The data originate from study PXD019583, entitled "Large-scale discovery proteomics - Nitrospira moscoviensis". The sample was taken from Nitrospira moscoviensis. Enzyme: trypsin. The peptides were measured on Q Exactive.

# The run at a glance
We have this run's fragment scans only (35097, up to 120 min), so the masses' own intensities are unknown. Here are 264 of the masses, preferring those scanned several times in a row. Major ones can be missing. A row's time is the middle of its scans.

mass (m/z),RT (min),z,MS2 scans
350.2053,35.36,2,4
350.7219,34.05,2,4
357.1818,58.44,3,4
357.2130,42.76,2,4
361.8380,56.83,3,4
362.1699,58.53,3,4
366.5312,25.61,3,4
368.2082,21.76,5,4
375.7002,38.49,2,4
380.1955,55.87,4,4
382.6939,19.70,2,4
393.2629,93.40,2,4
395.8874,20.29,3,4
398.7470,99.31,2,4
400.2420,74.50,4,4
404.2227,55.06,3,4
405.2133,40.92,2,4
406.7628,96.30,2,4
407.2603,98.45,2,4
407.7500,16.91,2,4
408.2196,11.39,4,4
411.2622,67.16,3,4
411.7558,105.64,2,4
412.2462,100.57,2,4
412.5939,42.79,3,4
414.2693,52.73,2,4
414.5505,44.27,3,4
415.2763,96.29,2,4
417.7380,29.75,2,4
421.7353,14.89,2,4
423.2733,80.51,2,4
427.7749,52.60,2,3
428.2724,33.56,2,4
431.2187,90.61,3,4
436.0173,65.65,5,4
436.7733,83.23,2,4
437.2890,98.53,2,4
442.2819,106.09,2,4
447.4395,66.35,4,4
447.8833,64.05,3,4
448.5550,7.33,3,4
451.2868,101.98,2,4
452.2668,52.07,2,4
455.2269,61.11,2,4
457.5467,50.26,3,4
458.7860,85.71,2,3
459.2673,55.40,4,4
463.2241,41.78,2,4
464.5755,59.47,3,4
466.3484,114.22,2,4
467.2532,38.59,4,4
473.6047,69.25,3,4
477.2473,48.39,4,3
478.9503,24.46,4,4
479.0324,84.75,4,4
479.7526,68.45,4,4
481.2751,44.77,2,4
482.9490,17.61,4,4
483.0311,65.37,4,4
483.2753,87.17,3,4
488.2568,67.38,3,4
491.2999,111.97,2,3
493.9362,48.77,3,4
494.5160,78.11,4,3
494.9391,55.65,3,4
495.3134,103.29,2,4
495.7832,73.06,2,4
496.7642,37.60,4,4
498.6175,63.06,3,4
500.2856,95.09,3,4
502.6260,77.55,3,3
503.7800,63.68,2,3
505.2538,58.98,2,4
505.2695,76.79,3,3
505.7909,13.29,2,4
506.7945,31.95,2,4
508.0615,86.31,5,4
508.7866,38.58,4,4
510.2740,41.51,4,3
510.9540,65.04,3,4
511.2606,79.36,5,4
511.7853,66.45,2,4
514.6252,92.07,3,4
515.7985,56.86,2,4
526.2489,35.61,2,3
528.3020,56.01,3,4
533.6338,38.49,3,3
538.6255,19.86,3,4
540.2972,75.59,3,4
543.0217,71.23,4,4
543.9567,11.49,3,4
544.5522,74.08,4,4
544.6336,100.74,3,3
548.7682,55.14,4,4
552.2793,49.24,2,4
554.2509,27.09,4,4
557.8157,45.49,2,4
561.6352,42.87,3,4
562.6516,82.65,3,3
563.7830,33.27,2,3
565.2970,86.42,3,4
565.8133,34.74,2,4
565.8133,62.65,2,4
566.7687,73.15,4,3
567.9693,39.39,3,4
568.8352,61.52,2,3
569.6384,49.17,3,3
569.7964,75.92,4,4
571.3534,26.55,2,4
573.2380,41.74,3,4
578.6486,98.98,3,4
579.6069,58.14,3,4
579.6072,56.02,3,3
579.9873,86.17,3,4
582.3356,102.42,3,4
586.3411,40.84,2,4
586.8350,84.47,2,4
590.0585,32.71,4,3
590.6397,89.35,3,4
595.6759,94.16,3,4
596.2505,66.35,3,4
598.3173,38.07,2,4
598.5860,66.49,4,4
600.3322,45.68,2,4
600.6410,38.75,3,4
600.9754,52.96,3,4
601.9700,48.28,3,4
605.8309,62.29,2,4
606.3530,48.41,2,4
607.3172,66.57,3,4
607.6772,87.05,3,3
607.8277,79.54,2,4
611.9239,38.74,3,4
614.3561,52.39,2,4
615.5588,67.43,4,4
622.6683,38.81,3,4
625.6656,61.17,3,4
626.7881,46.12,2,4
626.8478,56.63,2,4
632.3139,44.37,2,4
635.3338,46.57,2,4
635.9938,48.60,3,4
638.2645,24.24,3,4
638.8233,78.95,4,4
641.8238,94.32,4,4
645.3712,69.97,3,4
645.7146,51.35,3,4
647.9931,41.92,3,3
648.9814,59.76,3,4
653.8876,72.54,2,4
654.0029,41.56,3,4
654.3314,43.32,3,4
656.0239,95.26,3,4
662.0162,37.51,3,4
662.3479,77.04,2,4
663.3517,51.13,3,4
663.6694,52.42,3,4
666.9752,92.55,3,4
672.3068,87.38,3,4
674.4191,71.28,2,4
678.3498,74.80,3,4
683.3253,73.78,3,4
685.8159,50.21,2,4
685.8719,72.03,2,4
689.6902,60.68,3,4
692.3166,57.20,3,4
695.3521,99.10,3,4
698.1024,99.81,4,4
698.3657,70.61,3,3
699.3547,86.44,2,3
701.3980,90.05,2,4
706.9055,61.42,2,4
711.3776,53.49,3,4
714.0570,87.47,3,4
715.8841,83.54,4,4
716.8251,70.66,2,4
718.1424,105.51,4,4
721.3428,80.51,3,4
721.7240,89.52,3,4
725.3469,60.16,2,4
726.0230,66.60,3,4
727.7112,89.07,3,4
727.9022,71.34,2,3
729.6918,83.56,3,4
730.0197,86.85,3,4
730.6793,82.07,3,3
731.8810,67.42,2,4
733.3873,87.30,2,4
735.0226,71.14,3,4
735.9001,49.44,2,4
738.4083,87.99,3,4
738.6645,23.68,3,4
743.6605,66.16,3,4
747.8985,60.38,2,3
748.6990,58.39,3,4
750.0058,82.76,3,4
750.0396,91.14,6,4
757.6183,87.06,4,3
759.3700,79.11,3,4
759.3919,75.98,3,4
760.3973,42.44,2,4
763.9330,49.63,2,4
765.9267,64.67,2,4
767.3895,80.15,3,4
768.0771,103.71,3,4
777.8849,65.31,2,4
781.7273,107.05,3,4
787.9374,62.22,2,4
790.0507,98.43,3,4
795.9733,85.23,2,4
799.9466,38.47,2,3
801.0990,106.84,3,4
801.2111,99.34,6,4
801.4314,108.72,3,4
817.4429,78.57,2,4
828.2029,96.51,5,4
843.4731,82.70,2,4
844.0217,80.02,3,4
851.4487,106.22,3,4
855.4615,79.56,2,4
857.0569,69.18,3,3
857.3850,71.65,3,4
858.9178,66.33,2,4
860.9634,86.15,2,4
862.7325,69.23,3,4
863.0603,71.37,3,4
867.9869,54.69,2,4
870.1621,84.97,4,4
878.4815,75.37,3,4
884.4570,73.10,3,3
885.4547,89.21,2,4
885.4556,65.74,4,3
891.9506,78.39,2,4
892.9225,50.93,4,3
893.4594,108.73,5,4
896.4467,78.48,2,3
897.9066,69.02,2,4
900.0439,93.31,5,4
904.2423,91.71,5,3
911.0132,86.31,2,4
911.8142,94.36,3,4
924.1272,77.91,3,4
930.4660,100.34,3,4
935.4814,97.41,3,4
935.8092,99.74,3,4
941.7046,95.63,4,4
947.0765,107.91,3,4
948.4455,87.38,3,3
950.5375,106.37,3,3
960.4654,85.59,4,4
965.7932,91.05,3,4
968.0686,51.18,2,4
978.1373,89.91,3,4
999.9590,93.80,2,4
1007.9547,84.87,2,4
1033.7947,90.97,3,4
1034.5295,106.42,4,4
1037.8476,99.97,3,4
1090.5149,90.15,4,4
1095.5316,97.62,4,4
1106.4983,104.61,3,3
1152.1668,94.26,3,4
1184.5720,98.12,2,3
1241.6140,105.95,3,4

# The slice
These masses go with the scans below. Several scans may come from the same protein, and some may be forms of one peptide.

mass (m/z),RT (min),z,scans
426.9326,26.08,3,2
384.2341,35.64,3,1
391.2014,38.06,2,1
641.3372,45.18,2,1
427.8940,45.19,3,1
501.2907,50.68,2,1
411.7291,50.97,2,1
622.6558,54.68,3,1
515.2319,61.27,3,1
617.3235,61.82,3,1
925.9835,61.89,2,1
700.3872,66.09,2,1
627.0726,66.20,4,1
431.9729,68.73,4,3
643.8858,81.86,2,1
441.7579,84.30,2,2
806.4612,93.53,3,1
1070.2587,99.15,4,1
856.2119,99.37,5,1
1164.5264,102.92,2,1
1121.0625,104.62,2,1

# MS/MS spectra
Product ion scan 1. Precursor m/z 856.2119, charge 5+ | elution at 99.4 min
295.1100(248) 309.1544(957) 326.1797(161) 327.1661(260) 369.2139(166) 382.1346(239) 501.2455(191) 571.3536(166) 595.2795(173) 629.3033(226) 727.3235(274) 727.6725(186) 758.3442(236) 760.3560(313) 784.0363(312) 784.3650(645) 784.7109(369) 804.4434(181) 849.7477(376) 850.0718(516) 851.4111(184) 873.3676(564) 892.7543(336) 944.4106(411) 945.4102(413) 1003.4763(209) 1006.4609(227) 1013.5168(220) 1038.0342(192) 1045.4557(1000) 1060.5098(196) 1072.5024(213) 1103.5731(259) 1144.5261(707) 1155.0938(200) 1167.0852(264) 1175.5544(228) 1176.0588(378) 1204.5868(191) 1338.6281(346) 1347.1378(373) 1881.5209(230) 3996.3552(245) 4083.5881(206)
Possible identities:
1. AC[Carbamidomethyl]ELAASHNQHLFDTLYHAVALTEPGATLVTADEQYYR selected as M+1 (confidence 90%)
Source protein: PIN domain-containing protein (NITMOv2_1050, A0A0K2G939)
Annotation:
m/z 501.25: y3
m/z 629.30: y4
m/z 758.34: y5
m/z 873.37: y6
m/z 944.41: y7
m/z 1045.46: y8
m/z 1144.53: y9
m/z 727.32: b19+++
m/z 760.36: b20+++
m/z 1175.55: b21++
m/z 784.04: b21+++
m/z 1347.14: b24++
m/z 1338.63: b24-NH3++
m/z 327.17: PGAT internal
m/z 784.37: b21+++ isotope
m/z 945.41: y7 isotope
m/z 1176.06: b21++ isotope

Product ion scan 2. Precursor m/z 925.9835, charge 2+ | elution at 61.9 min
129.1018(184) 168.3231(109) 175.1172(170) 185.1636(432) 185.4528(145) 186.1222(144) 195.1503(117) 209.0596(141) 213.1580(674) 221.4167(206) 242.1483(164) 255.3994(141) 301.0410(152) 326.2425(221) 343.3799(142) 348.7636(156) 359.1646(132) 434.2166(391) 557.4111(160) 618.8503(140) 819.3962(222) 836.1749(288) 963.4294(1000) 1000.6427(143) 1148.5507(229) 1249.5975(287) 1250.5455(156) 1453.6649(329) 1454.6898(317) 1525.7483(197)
Possible identities:
1. LVIAGFTGKPYGPDQMR selected as M+1 (confidence 99%)
Source protein: Uncharacterized protein (NITMOv2_1641, A0A088ND26)
Annotation:
m/z 175.12: y1
m/z 434.22: y3
m/z 963.43: y8
m/z 1148.55: y10
m/z 1249.60: y11
m/z 1453.66: y13
m/z 819.40: y15++
m/z 213.16: b2
m/z 326.24: b3
m/z 195.15: b2-H2O
m/z 185.16: a2
m/z 186.12: GK internal
m/z 242.15: IAG internal

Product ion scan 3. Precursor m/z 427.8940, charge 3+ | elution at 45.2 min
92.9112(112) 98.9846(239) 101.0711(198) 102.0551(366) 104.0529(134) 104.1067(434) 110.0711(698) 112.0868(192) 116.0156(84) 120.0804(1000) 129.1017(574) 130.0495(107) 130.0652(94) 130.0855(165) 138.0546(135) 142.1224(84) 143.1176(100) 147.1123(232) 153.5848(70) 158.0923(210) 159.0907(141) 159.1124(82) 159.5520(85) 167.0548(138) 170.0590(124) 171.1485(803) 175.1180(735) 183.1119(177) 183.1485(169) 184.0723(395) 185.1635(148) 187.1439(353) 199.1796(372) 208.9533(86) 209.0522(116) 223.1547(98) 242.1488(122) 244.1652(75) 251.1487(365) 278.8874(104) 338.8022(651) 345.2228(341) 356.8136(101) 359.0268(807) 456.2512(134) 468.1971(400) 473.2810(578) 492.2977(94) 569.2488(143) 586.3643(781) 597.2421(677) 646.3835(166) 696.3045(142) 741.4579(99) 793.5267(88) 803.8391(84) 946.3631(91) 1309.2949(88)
Possible identities:
1. HLGC[Carbamidomethyl]EVLQGLR (confidence 99%)
Source protein: Polymerase nucleotidyl transferase domain-containing protein (NITMOv2_2392, A0A0K2GDX5)
Annotation:
m/z 175.12: y1
m/z 345.22: y3
m/z 473.28: y4
m/z 586.36: y5
m/z 251.15: b2
m/z 468.20: b4
m/z 597.24: b5
m/z 696.30: b6
m/z 158.09: y1-NH3
m/z 456.25: y4-NH3
m/z 223.15: a2
m/z 569.25: a5
m/z 101.07: Q immonium
m/z 102.06: E immonium
m/z 110.07: H immonium
m/z 112.09: R-NH3 immonium

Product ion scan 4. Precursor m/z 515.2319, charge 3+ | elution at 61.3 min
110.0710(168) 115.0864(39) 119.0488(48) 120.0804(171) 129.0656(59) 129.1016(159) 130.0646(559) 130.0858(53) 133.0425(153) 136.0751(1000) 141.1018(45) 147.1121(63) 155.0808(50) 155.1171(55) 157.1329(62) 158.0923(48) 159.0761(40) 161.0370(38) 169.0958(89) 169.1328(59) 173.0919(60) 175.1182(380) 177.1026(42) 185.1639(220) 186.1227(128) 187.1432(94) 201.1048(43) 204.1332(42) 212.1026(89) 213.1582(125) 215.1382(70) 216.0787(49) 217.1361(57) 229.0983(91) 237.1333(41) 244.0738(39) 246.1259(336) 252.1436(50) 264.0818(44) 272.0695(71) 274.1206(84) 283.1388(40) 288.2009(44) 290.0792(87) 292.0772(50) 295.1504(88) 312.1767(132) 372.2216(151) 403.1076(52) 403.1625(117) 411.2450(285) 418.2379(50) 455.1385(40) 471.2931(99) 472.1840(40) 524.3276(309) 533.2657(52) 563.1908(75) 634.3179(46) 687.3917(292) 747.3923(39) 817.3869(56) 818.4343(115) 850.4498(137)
Possible identities:
1. C[Carbamidomethyl]LEC[Carbamidomethyl]MYYLVHR (confidence 99%)
Source protein: Uncharacterized protein (NITMOv2_1641, A0A088ND26)
Annotation:
m/z 175.12: y1
m/z 312.18: y2
m/z 411.25: y3
m/z 524.33: y4
m/z 687.39: y5
m/z 850.45: y6
m/z 274.12: b2
m/z 403.16: b3
m/z 563.19: b4
m/z 158.09: y1-NH3
m/z 295.15: y2-NH3
m/z 133.04: a1
m/z 246.13: a2
m/z 185.16: LV-CO internal
m/z 213.16: LV internal
m/z 237.13: VH internal
m/z 264.08: C[Carbamidomethyl]M-CO internal
m/z 272.07: EC[Carbamidomethyl]-H2O internal
m/z 290.08: EC[Carbamidomethyl] internal
m/z 292.08: C[Carbamidomethyl]M internal
m/z 455.14: C[Carbamidomethyl]MY internal
m/z 110.07: H immonium
m/z 136.08: Y immonium

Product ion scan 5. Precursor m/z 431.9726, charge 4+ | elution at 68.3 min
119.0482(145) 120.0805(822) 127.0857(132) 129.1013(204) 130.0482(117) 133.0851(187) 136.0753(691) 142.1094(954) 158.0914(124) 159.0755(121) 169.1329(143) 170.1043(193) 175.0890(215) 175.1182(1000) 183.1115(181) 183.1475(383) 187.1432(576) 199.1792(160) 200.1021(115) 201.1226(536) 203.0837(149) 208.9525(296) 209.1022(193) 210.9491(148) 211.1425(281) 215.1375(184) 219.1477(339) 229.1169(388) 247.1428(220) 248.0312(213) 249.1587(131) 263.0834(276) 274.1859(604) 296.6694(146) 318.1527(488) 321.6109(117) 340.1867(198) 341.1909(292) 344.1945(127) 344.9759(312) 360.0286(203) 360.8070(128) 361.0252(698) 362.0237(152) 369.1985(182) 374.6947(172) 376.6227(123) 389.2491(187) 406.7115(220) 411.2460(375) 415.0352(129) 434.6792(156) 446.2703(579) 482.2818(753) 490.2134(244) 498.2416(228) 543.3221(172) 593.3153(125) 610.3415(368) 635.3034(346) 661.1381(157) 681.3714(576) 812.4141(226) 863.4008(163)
Possible identities:
1. VFPLEYLDIHEGHR (confidence 99%)
Source protein: Polymerase nucleotidyl transferase domain-containing protein (NITMOv2_2392, A0A0K2GDX5)
Annotation:
m/z 175.12: y1
m/z 369.20: y3
m/z 498.24: y4
m/z 635.30: y5
m/z 318.15: y5++
m/z 374.69: y6++
m/z 863.40: y7
m/z 247.14: b2
m/z 344.19: b3
m/z 158.09: y1-NH3
m/z 219.15: a2
m/z 340.19: PLE internal
m/z 120.08: F immonium
m/z 136.08: Y immonium

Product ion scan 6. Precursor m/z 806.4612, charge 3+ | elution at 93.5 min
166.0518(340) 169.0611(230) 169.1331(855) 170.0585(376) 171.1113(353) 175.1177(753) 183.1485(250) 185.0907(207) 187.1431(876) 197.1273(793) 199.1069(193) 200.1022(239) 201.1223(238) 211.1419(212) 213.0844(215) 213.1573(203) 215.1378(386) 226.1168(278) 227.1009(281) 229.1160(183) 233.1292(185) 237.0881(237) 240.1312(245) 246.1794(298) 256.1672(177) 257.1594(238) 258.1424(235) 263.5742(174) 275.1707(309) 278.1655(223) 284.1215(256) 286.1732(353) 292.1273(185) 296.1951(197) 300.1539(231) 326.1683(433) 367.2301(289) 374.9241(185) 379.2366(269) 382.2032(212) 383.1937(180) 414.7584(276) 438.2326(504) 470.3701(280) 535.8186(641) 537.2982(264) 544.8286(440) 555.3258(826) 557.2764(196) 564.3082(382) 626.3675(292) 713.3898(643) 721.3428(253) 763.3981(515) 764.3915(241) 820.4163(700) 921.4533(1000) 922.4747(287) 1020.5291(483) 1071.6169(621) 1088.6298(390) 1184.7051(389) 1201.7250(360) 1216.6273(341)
Possible identities:
1. QAVLLLHALELPVVTGPEVYQK (confidence 90%)
Source protein: PIN domain-containing protein (NITMOv2_1050, A0A0K2G939)
Annotation:
m/z 275.17: y2
m/z 438.23: y3
m/z 537.30: y4
m/z 763.40: y6
m/z 382.20: y6++
m/z 820.42: y7
m/z 921.45: y8
m/z 1020.53: y9
m/z 200.10: b2
m/z 1088.63: b10
m/z 544.83: b10++
m/z 1201.73: b11
m/z 257.16: y2-H2O
m/z 258.14: y2-NH3
m/z 379.24: b7-H2O++
m/z 414.76: b8-H2O++
m/z 1071.62: b10-NH3
m/z 535.82: b10-H2O++
m/z 1184.71: b11-NH3
m/z 284.12: GPE internal
m/z 296.20: PVV internal
m/z 326.17: PEV internal
m/z 383.19: GPEV internal

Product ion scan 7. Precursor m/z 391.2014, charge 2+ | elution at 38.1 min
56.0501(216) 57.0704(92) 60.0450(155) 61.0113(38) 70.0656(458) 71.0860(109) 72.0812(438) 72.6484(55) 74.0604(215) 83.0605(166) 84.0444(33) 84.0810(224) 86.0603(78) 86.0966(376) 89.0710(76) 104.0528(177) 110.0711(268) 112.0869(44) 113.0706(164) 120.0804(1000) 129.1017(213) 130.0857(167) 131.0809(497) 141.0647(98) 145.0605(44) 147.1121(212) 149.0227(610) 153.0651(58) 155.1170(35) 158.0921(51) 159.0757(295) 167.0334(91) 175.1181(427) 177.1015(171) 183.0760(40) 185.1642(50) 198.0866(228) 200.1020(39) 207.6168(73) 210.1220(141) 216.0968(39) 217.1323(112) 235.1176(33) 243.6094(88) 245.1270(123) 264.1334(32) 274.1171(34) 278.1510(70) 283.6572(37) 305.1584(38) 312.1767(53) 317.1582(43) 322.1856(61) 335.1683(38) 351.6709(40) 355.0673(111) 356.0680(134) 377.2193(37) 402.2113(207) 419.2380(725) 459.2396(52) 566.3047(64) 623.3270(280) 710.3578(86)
Possible identities:
1. ASGFPFR (confidence 99%)
Source protein: Putative Universal stress protein (NITMOv2_1043, A0A0K2G9E5)
Annotation:
m/z 175.12: y1
m/z 322.19: y2
m/z 419.24: y3
m/z 566.30: y4
m/z 283.66: y4++
m/z 623.33: y5
m/z 710.36: y6
m/z 159.08: b2
m/z 216.10: b3
m/z 158.09: y1-NH3
m/z 305.16: y2-NH3
m/z 402.21: y3-NH3
m/z 141.06: b2-H2O
m/z 198.09: b3-H2O
m/z 131.08: a2
m/z 145.06: SG internal
m/z 217.13: FP-CO internal
m/z 245.13: FP internal
m/z 60.05: S immonium
m/z 70.07: P immonium
m/z 112.09: R-NH3 immonium
m/z 120.08: F immonium

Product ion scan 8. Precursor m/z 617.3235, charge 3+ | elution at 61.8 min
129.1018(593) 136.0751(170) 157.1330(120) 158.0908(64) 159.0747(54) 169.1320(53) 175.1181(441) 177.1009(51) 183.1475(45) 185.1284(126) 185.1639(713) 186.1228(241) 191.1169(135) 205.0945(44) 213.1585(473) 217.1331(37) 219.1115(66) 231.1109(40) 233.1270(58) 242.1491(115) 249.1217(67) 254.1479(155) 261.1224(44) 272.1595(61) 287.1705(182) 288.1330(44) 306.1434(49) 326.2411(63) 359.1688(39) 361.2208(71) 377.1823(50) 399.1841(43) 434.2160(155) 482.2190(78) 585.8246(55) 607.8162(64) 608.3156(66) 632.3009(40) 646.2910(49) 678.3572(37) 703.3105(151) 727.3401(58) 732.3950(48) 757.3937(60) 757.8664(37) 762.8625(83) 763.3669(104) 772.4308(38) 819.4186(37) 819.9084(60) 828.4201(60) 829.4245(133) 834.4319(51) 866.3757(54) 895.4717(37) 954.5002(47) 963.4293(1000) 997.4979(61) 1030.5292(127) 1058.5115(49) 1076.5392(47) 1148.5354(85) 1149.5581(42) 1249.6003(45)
Possible identities:
1. LVIAGFTGKPYGPDQMR (confidence 99%)
Source protein: Uncharacterized protein (NITMOv2_1641, A0A088ND26)
Annotation:
m/z 175.12: y1
m/z 434.22: y3
m/z 646.29: y5
m/z 703.31: y6
m/z 866.38: y7
m/z 963.43: y8
m/z 482.22: y8++
m/z 1148.54: y10
m/z 1249.60: y11
m/z 727.34: y13++
m/z 762.86: y14++
m/z 213.16: b2
m/z 326.24: b3
m/z 158.09: y1-NH3
m/z 829.42: b16-H2O++
m/z 185.16: a2
m/z 157.13: IA-CO internal
m/z 159.07: TG internal
m/z 177.10: GF-CO internal
m/z 185.13: IA internal
m/z 186.12: GK internal
m/z 205.09: GF internal
m/z 231.11: FT-H2O internal
m/z 233.13: PY-CO internal
m/z 242.15: IAG internal
m/z 249.12: FT internal
m/z 261.12: PY internal
m/z 287.17: TGK internal
m/z 288.13: GFT-H2O internal
m/z 306.14: GFT internal
m/z 377.18: AGFT internal
m/z 136.08: Y immonium
m/z 763.37: y14++ isotope

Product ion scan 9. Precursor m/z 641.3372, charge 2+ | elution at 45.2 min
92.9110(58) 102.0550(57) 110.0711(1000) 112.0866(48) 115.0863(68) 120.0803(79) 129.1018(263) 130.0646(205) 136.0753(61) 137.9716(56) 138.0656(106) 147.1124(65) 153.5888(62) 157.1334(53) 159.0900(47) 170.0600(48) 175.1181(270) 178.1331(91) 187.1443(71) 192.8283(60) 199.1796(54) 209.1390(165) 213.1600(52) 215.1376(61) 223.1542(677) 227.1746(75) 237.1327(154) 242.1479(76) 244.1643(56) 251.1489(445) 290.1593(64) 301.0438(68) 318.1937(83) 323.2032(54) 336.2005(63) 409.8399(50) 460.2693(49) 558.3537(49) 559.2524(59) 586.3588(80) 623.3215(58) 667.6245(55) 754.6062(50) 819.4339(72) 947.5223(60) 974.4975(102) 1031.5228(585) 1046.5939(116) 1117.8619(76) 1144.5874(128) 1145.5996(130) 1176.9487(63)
Same neutral mass as scan 3, at another charge and at about the same time. The peaks in common include that scan's b2, y1 and y5.
Possible identities:
1. HLGC[Carbamidomethyl]EVLQGLR (confidence 90%)
Source protein: Polymerase nucleotidyl transferase domain-containing protein (NITMOv2_2392, A0A0K2GDX5)
Annotation:
m/z 175.12: y1
m/z 586.36: y5
m/z 974.50: y8
m/z 1031.52: y9
m/z 251.15: b2
m/z 290.16: b3-H2O
m/z 223.15: a2
m/z 213.16: VL internal
m/z 242.15: LQ internal
m/z 102.06: E immonium
m/z 110.07: H immonium
m/z 112.09: R-NH3 immonium

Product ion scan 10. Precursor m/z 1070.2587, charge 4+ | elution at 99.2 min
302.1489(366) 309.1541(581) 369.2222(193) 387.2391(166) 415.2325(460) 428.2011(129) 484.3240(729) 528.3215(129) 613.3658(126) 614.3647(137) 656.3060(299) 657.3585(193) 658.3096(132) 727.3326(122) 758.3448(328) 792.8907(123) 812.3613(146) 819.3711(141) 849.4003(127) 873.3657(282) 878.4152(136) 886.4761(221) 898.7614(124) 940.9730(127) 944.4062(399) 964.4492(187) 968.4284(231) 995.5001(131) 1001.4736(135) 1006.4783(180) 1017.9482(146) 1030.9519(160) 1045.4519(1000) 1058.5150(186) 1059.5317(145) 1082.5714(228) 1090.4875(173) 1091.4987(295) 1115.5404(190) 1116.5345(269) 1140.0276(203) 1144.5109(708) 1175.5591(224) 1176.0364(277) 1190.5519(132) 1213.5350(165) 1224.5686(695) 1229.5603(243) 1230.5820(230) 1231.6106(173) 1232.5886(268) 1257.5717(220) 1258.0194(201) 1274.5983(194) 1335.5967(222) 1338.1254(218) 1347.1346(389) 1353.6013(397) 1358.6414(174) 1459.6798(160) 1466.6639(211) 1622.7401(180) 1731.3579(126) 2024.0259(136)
Possible identities:
1. AC[Carbamidomethyl]ELAASHNQHLFDTLYHAVALTEPGATLVTADEQYYR selected as M+2 (confidence 85%)
2. other (confidence 15%)
Source protein: PIN domain-containing protein (NITMOv2_1050, A0A0K2G939)
Annotation:
m/z 758.34: y5
m/z 873.37: y6
m/z 944.41: y7
m/z 1045.45: y8
m/z 1144.51: y9
m/z 1358.64: y11
m/z 1090.49: b19++
m/z 727.33: b19+++
m/z 1140.03: b20++
m/z 1175.56: b21++
m/z 1347.13: b24++
m/z 1459.68: b27++
m/z 1338.13: b24-H2O++

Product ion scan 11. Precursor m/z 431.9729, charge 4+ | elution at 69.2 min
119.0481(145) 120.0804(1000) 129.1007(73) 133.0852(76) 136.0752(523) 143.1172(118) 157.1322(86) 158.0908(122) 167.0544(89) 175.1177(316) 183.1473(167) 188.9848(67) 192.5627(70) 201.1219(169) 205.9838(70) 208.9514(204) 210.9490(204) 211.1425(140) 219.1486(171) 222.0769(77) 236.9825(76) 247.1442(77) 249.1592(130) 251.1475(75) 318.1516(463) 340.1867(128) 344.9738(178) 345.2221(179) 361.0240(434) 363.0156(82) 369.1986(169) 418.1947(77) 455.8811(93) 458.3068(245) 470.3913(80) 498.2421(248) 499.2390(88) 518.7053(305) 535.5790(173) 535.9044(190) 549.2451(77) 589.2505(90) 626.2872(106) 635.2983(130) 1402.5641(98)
The same precursor as scan 5. Recurring here: that scan's b2, y1, y3, y4, y5 and y5++.
Possible identities:
1. VFPLEYLDIHEGHR (confidence 90%)
Source protein: Polymerase nucleotidyl transferase domain-containing protein (NITMOv2_2392, A0A0K2GDX5)
Annotation:
m/z 175.12: y1
m/z 369.20: y3
m/z 498.24: y4
m/z 635.30: y5
m/z 318.15: y5++
m/z 247.14: b2
m/z 158.09: y1-NH3
m/z 626.29: y10-NH3++
m/z 219.15: a2
m/z 183.15: PL-CO internal
m/z 211.14: PL internal
m/z 251.15: IH internal
m/z 340.19: PLE internal
m/z 120.08: F immonium
m/z 136.08: Y immonium

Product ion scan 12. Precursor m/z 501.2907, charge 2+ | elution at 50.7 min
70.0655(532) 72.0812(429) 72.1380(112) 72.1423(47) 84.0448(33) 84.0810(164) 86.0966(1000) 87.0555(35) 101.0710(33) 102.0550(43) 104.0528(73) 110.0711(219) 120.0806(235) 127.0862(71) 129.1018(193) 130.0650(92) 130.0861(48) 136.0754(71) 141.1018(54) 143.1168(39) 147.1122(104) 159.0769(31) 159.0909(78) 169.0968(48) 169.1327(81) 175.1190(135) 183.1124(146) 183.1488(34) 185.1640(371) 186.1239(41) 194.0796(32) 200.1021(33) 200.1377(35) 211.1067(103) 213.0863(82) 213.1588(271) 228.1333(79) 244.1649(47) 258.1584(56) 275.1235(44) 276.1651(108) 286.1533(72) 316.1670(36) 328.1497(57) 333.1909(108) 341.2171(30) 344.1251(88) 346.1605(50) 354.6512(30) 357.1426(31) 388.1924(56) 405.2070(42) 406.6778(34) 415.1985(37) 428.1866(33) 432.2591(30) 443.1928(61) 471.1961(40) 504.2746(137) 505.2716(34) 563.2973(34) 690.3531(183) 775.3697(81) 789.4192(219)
Possible identities:
1. LVVWVETR (confidence 99%)
Source protein: Polymerase nucleotidyl transferase domain-containing protein (NITMOv2_2392, A0A0K2GDX5)
Annotation:
m/z 175.12: y1
m/z 276.17: y2
m/z 405.21: y3
m/z 504.27: y4
m/z 690.35: y5
m/z 789.42: y6
m/z 213.16: b2
m/z 185.16: a2
m/z 258.16: VW-CO internal
m/z 286.15: VW internal
m/z 415.20: WVE internal
m/z 72.08: V immonium
m/z 84.04: E-H2O immonium
m/z 86.10: L/I immonium
m/z 102.06: E immonium
m/z 159.09: W immonium

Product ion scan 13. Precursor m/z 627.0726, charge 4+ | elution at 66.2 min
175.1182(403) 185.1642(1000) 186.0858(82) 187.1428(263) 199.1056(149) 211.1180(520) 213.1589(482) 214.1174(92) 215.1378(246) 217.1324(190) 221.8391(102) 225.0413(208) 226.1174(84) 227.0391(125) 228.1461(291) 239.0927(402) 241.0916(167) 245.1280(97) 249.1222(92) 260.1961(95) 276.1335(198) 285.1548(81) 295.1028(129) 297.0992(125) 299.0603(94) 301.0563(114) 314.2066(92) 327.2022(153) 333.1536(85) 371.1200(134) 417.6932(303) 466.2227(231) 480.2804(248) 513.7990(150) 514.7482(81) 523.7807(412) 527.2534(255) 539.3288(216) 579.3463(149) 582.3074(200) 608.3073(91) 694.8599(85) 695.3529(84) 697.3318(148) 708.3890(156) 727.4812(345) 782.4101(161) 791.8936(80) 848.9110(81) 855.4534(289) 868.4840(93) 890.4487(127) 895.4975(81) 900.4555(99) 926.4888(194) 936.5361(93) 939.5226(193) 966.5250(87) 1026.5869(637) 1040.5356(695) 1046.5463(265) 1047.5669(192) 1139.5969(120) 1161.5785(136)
Possible identities:
1. TPVGNKEPFFQVDPEFRGEALK (confidence 90%)
Source protein: Type-2 restriction enzyme PaeR7I (paeR7IR, A0A0K2GCR1)
Annotation:
m/z 260.20: y2
m/z 1046.55: y9
m/z 523.78: y9++
m/z 1161.58: y10
m/z 694.86: y12++
m/z 890.45: y15++
m/z 199.11: b2
m/z 314.21: y3-NH3
Probable second peptide in the scan: IVNAFEVGYLK, charge 2, m/z 626.85; its peaks: b2 213.16, b3 327.20, y4 480.28, y5 579.35, y6 708.39, y7 855.45, y8 926.49, y9 1040.54, y10 1139.60

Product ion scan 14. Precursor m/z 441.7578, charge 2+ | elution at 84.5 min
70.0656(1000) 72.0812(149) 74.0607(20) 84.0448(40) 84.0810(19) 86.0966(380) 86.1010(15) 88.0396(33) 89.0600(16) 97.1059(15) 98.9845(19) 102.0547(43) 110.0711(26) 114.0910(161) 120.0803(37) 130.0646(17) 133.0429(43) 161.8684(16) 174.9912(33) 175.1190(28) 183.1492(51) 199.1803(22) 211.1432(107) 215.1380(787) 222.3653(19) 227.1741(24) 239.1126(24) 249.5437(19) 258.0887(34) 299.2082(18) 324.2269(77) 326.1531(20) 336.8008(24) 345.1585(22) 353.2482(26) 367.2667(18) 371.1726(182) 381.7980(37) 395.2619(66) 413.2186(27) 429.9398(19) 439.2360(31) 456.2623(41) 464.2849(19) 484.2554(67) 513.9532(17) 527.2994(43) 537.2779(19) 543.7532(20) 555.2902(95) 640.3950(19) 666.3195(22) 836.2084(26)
Possible identities:
1. C[Carbamidomethyl]PLLALPV (confidence 98%)
Source protein: Putative Universal stress protein (NITMOv2_1043, A0A0K2G9E5)
Annotation:
m/z 215.14: y2
m/z 258.09: b2
m/z 371.17: b3
m/z 484.26: b4
m/z 555.29: b5
m/z 537.28: b5-H2O
m/z 133.04: a1
m/z 456.26: a4
m/z 527.30: a5
m/z 183.15: PL-CO internal
m/z 199.18: LL-CO internal
m/z 211.14: PL internal
m/z 227.17: LL internal
m/z 324.23: PLL internal
m/z 395.26: PLLA internal
m/z 70.07: P immonium
m/z 72.08: V immonium
m/z 86.10: L/I immonium

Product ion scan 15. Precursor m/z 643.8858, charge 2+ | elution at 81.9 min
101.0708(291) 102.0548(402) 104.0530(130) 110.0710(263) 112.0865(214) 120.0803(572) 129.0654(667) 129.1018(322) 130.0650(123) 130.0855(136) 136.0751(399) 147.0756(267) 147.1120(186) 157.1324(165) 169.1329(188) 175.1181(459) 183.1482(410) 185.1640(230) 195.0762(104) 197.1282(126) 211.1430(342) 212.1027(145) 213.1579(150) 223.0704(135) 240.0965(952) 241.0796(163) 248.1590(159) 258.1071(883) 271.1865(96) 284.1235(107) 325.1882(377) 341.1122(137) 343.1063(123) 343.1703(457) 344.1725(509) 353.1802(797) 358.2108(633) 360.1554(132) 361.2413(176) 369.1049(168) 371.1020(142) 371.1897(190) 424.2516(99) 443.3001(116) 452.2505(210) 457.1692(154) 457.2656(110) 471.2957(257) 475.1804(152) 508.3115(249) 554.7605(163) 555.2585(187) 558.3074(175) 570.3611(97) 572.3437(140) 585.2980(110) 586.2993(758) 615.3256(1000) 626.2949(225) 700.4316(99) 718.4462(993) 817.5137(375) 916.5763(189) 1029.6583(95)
Possible identities:
1. EQIVVPLFLTK (confidence 99%)
Source protein: Polymerase nucleotidyl transferase domain-containing protein (NITMOv2_2392, A0A0K2GDX5)
Annotation:
m/z 147.11: y1
m/z 248.16: y2
m/z 361.24: y3
m/z 508.31: y4
m/z 718.45: y6
m/z 817.51: y7
m/z 916.58: y8
m/z 1029.66: y9
m/z 258.11: b2
m/z 371.19: b3
m/z 129.10: y1-H2O
m/z 130.09: y1-NH3
m/z 700.43: y6-H2O
m/z 570.36: y10-H2O++
m/z 240.10: b2-H2O
m/z 241.08: b2-NH3
m/z 353.18: b3-H2O
m/z 452.25: b4-H2O
m/z 102.05: a1
m/z 358.21: PLF internal
m/z 471.30: PLFL internal
m/z 572.34: PLFLT internal
m/z 101.07: Q immonium
m/z 120.08: F immonium

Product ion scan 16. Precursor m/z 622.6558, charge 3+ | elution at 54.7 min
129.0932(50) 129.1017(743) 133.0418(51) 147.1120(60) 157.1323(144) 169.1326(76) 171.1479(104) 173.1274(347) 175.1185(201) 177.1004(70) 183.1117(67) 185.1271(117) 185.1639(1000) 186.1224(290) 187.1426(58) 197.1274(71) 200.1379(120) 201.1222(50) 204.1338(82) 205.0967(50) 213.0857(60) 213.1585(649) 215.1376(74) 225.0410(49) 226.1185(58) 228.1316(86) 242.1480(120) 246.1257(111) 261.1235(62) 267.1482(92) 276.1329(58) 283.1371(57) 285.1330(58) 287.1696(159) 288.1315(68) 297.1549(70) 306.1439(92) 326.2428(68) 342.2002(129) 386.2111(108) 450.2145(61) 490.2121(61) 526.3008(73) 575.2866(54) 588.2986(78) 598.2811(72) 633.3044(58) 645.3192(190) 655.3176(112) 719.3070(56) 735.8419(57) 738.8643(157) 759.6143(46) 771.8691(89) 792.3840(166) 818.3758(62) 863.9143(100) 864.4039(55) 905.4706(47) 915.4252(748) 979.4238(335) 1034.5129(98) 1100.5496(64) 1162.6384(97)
Compared with scan 8, this peptide measures about 16.00 Da heavier. Recurring here: that scan's b2, b3 and y1. Shifted by that mass, divided by the ion's charge: scan 8's y3 to 450.21, y6 to 719.31, y8 to 979.42, y8++ to 490.21.
Possible identities:
1. LVIAGFTGKPYGPDQM[Oxidation]R (confidence 90%)
Source protein: Uncharacterized protein (NITMOv2_1641, A0A088ND26)
Annotation:
m/z 175.12: y1
m/z 450.21: y3
m/z 719.31: y6
m/z 979.42: y8
m/z 490.21: y8++
m/z 633.30: y11++
m/z 213.16: b2
m/z 326.24: b3
m/z 386.21: y3-CH4SO
m/z 655.32: y6-CH4SO
m/z 818.38: y7-CH4SO
m/z 915.43: y8-CH4SO
m/z 1100.55: y10-CH4SO
m/z 185.16: a2
m/z 242.15: IAG internal
m/z 276.13: AGF internal
m/z 287.17: TGK internal
m/z 288.13: GFT-H2O internal
m/z 306.14: GFT internal

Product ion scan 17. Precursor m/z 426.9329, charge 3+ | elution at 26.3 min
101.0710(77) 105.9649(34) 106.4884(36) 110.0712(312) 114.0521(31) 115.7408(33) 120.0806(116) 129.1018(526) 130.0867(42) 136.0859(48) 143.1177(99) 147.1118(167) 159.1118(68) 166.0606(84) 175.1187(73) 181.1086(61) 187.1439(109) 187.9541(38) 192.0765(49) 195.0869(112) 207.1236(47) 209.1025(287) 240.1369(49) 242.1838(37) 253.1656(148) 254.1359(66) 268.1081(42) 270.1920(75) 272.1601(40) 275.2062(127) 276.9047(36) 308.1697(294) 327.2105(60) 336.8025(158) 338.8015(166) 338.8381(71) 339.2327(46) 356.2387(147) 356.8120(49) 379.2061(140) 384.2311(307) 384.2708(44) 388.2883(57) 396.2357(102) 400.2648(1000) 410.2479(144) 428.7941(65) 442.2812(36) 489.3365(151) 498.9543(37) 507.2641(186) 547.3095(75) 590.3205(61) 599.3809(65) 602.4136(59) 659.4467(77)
Possible identities:
1. AHVAQLGLTIKK (confidence 99%)
Source protein: Putative Universal stress protein (NITMOv2_1043, A0A0K2G9E5)
Annotation:
m/z 147.11: y1
m/z 275.21: y2
m/z 388.29: y3
m/z 489.34: y4
m/z 602.41: y5
m/z 659.45: y6
m/z 209.10: b2
m/z 308.17: b3
m/z 379.21: b4
m/z 507.26: b5
m/z 254.14: b5++
m/z 129.10: y1-H2O
m/z 130.09: y1-NH3
m/z 442.28: y8-NH3++
m/z 181.11: a2
m/z 272.16: GLT internal
m/z 101.07: Q immonium
m/z 110.07: H immonium

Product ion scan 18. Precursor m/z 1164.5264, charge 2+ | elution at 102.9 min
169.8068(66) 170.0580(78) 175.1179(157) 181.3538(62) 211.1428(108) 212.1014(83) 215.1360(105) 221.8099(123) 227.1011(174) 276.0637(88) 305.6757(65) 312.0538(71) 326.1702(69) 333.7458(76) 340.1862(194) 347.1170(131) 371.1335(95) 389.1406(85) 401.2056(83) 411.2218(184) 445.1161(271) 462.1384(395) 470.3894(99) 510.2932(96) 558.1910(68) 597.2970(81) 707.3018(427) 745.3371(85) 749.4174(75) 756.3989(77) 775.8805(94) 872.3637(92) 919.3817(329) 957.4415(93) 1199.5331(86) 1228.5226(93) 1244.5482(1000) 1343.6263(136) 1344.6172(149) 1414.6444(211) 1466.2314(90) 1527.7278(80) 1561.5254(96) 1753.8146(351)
Possible identities:
1. WC[Carbamidomethyl]DLPELAVPVEPDWWC[Carbamidomethyl]R (confidence 99%)
Source protein: Uncharacterized protein (NITMOv2_1641, A0A088ND26)
Annotation:
m/z 175.12: y1
m/z 707.30: y4
m/z 919.38: y6
m/z 1244.55: y9
m/z 1343.63: y10
m/z 1414.64: y11
m/z 1527.73: y12
m/z 1753.81: y14
m/z 347.12: b2
m/z 462.14: b3
m/z 211.14: LP internal
m/z 227.10: PE internal
m/z 276.06: C[Carbamidomethyl]D internal
m/z 326.17: DLP internal
m/z 340.19: LPE internal
m/z 411.22: PELA internal

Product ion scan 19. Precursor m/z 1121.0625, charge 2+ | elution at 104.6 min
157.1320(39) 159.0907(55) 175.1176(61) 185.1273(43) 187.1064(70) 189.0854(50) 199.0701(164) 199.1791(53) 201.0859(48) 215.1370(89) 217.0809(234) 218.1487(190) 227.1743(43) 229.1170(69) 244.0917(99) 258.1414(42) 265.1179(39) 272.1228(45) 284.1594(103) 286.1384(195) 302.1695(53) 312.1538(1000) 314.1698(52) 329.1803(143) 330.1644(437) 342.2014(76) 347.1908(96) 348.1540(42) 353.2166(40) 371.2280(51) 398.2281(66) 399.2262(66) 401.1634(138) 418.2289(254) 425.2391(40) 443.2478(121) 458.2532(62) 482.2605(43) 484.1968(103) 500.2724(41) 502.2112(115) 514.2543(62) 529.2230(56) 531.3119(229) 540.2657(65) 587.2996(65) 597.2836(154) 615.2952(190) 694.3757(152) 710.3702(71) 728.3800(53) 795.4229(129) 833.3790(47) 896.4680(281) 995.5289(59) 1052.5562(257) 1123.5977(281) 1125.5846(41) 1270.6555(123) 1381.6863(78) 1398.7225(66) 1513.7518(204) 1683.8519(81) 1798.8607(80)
Possible identities:
1. DTLIDGIDQFAGVTTYLAEAK (confidence 99%)
Source protein: Peroxiredoxin family protein (NITMOv2_4518, A0A0K2GJU5)
Annotation:
m/z 218.15: y2
m/z 347.19: y3
m/z 418.23: y4
m/z 531.31: y5
m/z 694.38: y6
m/z 795.42: y7
m/z 896.47: y8
m/z 995.53: y9
m/z 1052.56: y10
m/z 1123.60: y11
m/z 1270.66: y12
m/z 1398.72: y13
m/z 1513.75: y14
m/z 1683.85: y16
m/z 217.08: b2
m/z 330.16: b3
m/z 443.25: b4
m/z 615.30: b6
m/z 728.38: b7
m/z 329.18: y3-H2O
m/z 1381.69: y13-NH3
m/z 199.07: b2-H2O
m/z 312.15: b3-H2O
m/z 425.24: b4-H2O
m/z 540.27: b5-H2O
m/z 597.28: b6-H2O
m/z 710.37: b7-H2O
m/z 189.09: a2
m/z 302.17: a3
m/z 587.30: a6
m/z 157.13: LA-CO internal
m/z 185.13: LA internal
m/z 199.18: LI-CO internal
m/z 201.09: AE internal
m/z 215.14: TL internal
m/z 227.17: LI internal
m/z 229.12: ID internal
m/z 244.09: DQ internal
m/z 258.14: GVT internal
m/z 265.12: TY internal
m/z 272.12: AEA internal
m/z 286.14: IDG internal
m/z 314.17: LAE internal
m/z 342.20: LID internal
m/z 401.16: DGID internal

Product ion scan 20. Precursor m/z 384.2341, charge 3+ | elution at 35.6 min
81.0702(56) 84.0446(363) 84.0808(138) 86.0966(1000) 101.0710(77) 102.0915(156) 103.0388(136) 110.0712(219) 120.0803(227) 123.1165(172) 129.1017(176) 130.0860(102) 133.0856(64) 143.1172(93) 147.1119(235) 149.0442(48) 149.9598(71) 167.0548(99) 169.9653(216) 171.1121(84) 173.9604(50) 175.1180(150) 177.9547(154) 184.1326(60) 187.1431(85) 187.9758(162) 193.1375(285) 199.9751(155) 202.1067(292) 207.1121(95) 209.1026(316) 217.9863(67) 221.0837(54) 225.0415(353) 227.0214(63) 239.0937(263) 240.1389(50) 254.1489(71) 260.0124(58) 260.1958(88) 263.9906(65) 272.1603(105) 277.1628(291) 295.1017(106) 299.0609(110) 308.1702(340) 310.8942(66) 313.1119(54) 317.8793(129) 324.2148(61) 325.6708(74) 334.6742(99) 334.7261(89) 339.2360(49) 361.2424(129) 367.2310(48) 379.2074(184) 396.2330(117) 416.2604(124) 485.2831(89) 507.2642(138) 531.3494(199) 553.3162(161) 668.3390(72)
Compared with scan 17, this peptide measures about 128.10 Da lighter. Shared peaks include that scan's b2, b3, b4, b5 and y1. Moved by the same mass: that scan's y3 to 260.20 (y2 here), y4 to 361.24 (y3 here), y6 to 531.35 (y5 here).
Possible identities:
1. AHVAQLGLTIK (confidence 99%)
Source protein: Putative Universal stress protein (NITMOv2_1043, A0A0K2G9E5)
Annotation:
m/z 147.11: y1
m/z 260.20: y2
m/z 361.24: y3
m/z 531.35: y5
m/z 209.10: b2
m/z 308.17: b3
m/z 379.21: b4
m/z 507.26: b5
m/z 129.10: y1-H2O
m/z 130.09: y1-NH3
m/z 254.15: GLT-H2O internal
m/z 272.16: GLT internal
m/z 84.04: Q-NH3 immonium
m/z 84.08: K-NH3 immonium
m/z 86.10: L/I immonium
m/z 101.07: Q immonium
m/z 110.07: H immonium

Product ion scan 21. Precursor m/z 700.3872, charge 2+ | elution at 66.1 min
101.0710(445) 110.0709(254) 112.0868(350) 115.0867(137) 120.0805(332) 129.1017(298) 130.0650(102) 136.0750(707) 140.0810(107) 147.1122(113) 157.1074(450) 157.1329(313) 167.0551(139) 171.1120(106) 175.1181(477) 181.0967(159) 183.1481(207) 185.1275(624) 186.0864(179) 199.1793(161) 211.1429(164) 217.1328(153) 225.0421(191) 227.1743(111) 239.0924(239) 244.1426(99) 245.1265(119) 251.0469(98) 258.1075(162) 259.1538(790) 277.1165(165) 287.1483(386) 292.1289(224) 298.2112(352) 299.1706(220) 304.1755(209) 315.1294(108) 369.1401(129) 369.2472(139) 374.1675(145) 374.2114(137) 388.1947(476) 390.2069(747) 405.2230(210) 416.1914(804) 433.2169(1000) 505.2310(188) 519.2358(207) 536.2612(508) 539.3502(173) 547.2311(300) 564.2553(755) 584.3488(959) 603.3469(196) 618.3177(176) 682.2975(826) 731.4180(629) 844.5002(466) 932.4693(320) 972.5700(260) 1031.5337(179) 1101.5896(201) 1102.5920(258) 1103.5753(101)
Possible identities:
1. LGQEQLFPLAGAR (confidence 99%)
Source protein: GspL cytoplasmic actin-ATPase-like domain-containing protein (NITMOv2_3363, A0A0K2GFL8)
Annotation:
m/z 175.12: y1
m/z 374.21: y4
m/z 584.35: y6
m/z 731.42: y7
m/z 844.50: y8
m/z 972.57: y9
m/z 1101.59: y10
m/z 171.11: b2
m/z 299.17: b3
m/z 157.11: y1-H2O
m/z 101.07: Q immonium
m/z 112.09: R-NH3 immonium
m/z 120.08: F immonium
m/z 1102.59: y10 isotope

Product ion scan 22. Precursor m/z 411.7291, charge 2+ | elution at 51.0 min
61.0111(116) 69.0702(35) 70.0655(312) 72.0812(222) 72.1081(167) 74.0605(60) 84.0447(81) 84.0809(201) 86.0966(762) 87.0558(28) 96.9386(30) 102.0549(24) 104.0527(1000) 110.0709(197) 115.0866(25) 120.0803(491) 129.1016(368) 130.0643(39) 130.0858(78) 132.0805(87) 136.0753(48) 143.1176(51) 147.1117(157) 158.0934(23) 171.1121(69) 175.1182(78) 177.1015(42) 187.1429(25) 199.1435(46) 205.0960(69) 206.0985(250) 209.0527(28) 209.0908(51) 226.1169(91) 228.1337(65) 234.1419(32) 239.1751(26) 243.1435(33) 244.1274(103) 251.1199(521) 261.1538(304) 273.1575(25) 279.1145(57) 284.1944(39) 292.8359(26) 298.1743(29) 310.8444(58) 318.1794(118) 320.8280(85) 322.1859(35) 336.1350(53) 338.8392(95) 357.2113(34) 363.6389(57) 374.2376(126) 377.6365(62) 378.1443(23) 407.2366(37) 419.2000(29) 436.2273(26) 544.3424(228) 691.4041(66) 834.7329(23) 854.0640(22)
Possible identities:
1. MFGLLNK (confidence 99%)
Source protein: Peroxiredoxin family protein (NITMOv2_4518, A0A0K2GJU5)
Annotation:
m/z 147.11: y1
m/z 261.15: y2
m/z 374.24: y3
m/z 544.34: y5
m/z 691.40: y6
m/z 279.11: b2
m/z 336.14: b3
m/z 129.10: y1-H2O
m/z 130.09: y1-NH3
m/z 243.14: y2-H2O
m/z 244.13: y2-NH3
m/z 357.21: y3-NH3
m/z 251.12: a2
m/z 143.12: GL-CO internal
m/z 171.11: GL internal
m/z 177.10: FG-CO internal
m/z 205.10: FG internal
m/z 228.13: LN internal
m/z 284.19: GLL internal
m/z 318.18: FGL internal
m/z 84.08: K-NH3 immonium
m/z 86.10: L/I immonium
m/z 87.06: N immonium
m/z 104.05: M immonium
m/z 120.08: F immonium

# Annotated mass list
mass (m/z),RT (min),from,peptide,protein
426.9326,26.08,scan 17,AHVAQLGLTIKK,Putative Universal stress protein (A0A0K2G9E5)
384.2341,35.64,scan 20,AHVAQLGLTIK,Putative Universal stress protein (A0A0K2G9E5)
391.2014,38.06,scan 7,ASGFPFR,Putative Universal stress protein (A0A0K2G9E5)
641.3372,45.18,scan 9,HLGC[Carbamidomethyl]EVLQGLR,Polymerase nucleotidyl transferase domain-containing protein (A0A0K2GDX5)
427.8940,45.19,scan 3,HLGC[Carbamidomethyl]EVLQGLR,Polymerase nucleotidyl transferase domain-containing protein (A0A0K2GDX5)
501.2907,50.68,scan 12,LVVWVETR,Polymerase nucleotidyl transferase domain-containing protein (A0A0K2GDX5)
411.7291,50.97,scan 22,MFGLLNK,Peroxiredoxin family protein (A0A0K2GJU5)
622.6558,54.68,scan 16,LVIAGFTGKPYGPDQM[Oxidation]R,Uncharacterized protein (A0A088ND26)
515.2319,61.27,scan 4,C[Carbamidomethyl]LEC[Carbamidomethyl]MYYLVHR,Uncharacterized protein (A0A088ND26)
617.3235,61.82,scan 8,LVIAGFTGKPYGPDQMR,Uncharacterized protein (A0A088ND26)
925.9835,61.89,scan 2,LVIAGFTGKPYGPDQMR selected as M+1,Uncharacterized protein (A0A088ND26)
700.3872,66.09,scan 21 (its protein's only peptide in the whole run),LGQEQLFPLAGAR,GspL cytoplasmic actin-ATPase-like domain-containing protein (A0A0K2GFL8) (rests on one peptide)
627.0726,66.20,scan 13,TPVGNKEPFFQVDPEFRGEALK,paeR7IR
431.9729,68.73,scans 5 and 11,VFPLEYLDIHEGHR,Polymerase nucleotidyl transferase domain-containing protein (A0A0K2GDX5)
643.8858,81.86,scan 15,EQIVVPLFLTK,Polymerase nucleotidyl transferase domain-containing protein (A0A0K2GDX5)
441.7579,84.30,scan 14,C[Carbamidomethyl]PLLALPV,Putative Universal stress protein (A0A0K2G9E5)
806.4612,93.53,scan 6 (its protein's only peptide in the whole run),QAVLLLHALELPVVTGPEVYQK,PIN domain-containing protein (A0A0K2G939) (rests on one peptide)
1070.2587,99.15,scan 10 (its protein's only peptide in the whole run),AC[Carbamidomethyl]ELAASHNQHLFDTLYHAVALTEPGATLVTADEQYYR selected as M+2,PIN domain-containing protein (A0A0K2G939) (rests on one peptide)
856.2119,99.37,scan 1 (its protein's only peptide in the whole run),AC[Carbamidomethyl]ELAASHNQHLFDTLYHAVALTEPGATLVTADEQYYR selected as M+1,PIN domain-containing protein (A0A0K2G939) (rests on one peptide)
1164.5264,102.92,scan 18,WC[Carbamidomethyl]DLPELAVPVEPDWWC[Carbamidomethyl]R,Uncharacterized protein (A0A088ND26)
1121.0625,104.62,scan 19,DTLIDGIDQFAGVTTYLAEAK,Peroxiredoxin family protein (A0A0K2GJU5)

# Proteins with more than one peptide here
- Scans 1, 6 and 10: 2 peptides of PIN domain-containing protein (NITMOv2_1050, A0A0K2G939). These scans cover residues 66-125 of its 145 residues.
- Scans 2, 4, 8, 16 and 18: 3 peptides of Uncharacterized protein (NITMOv2_1641, A0A088ND26). These scans cover residues 54-81 and 83-100 of its 104 residues.
- Scans 3, 5, 9, 11, 12 and 15: 4 peptides of Polymerase nucleotidyl transferase domain-containing protein (NITMOv2_2392, A0A0K2GDX5). These scans cover residues 82-92, 101-114, 131-141 and 241-248 of its 253 residues.
- Scans 7, 14, 17 and 20: 4 peptides of Putative Universal stress protein (NITMOv2_1043, A0A0K2G9E5). These scans cover residues 5-11, 78-89 and 274-281 of its 281 residues.
- Scans 19 and 22: 2 peptides of Peroxiredoxin family protein (NITMOv2_4518, A0A0K2GJU5). These scans cover residues 80-86 and 148-168 of its 176 residues.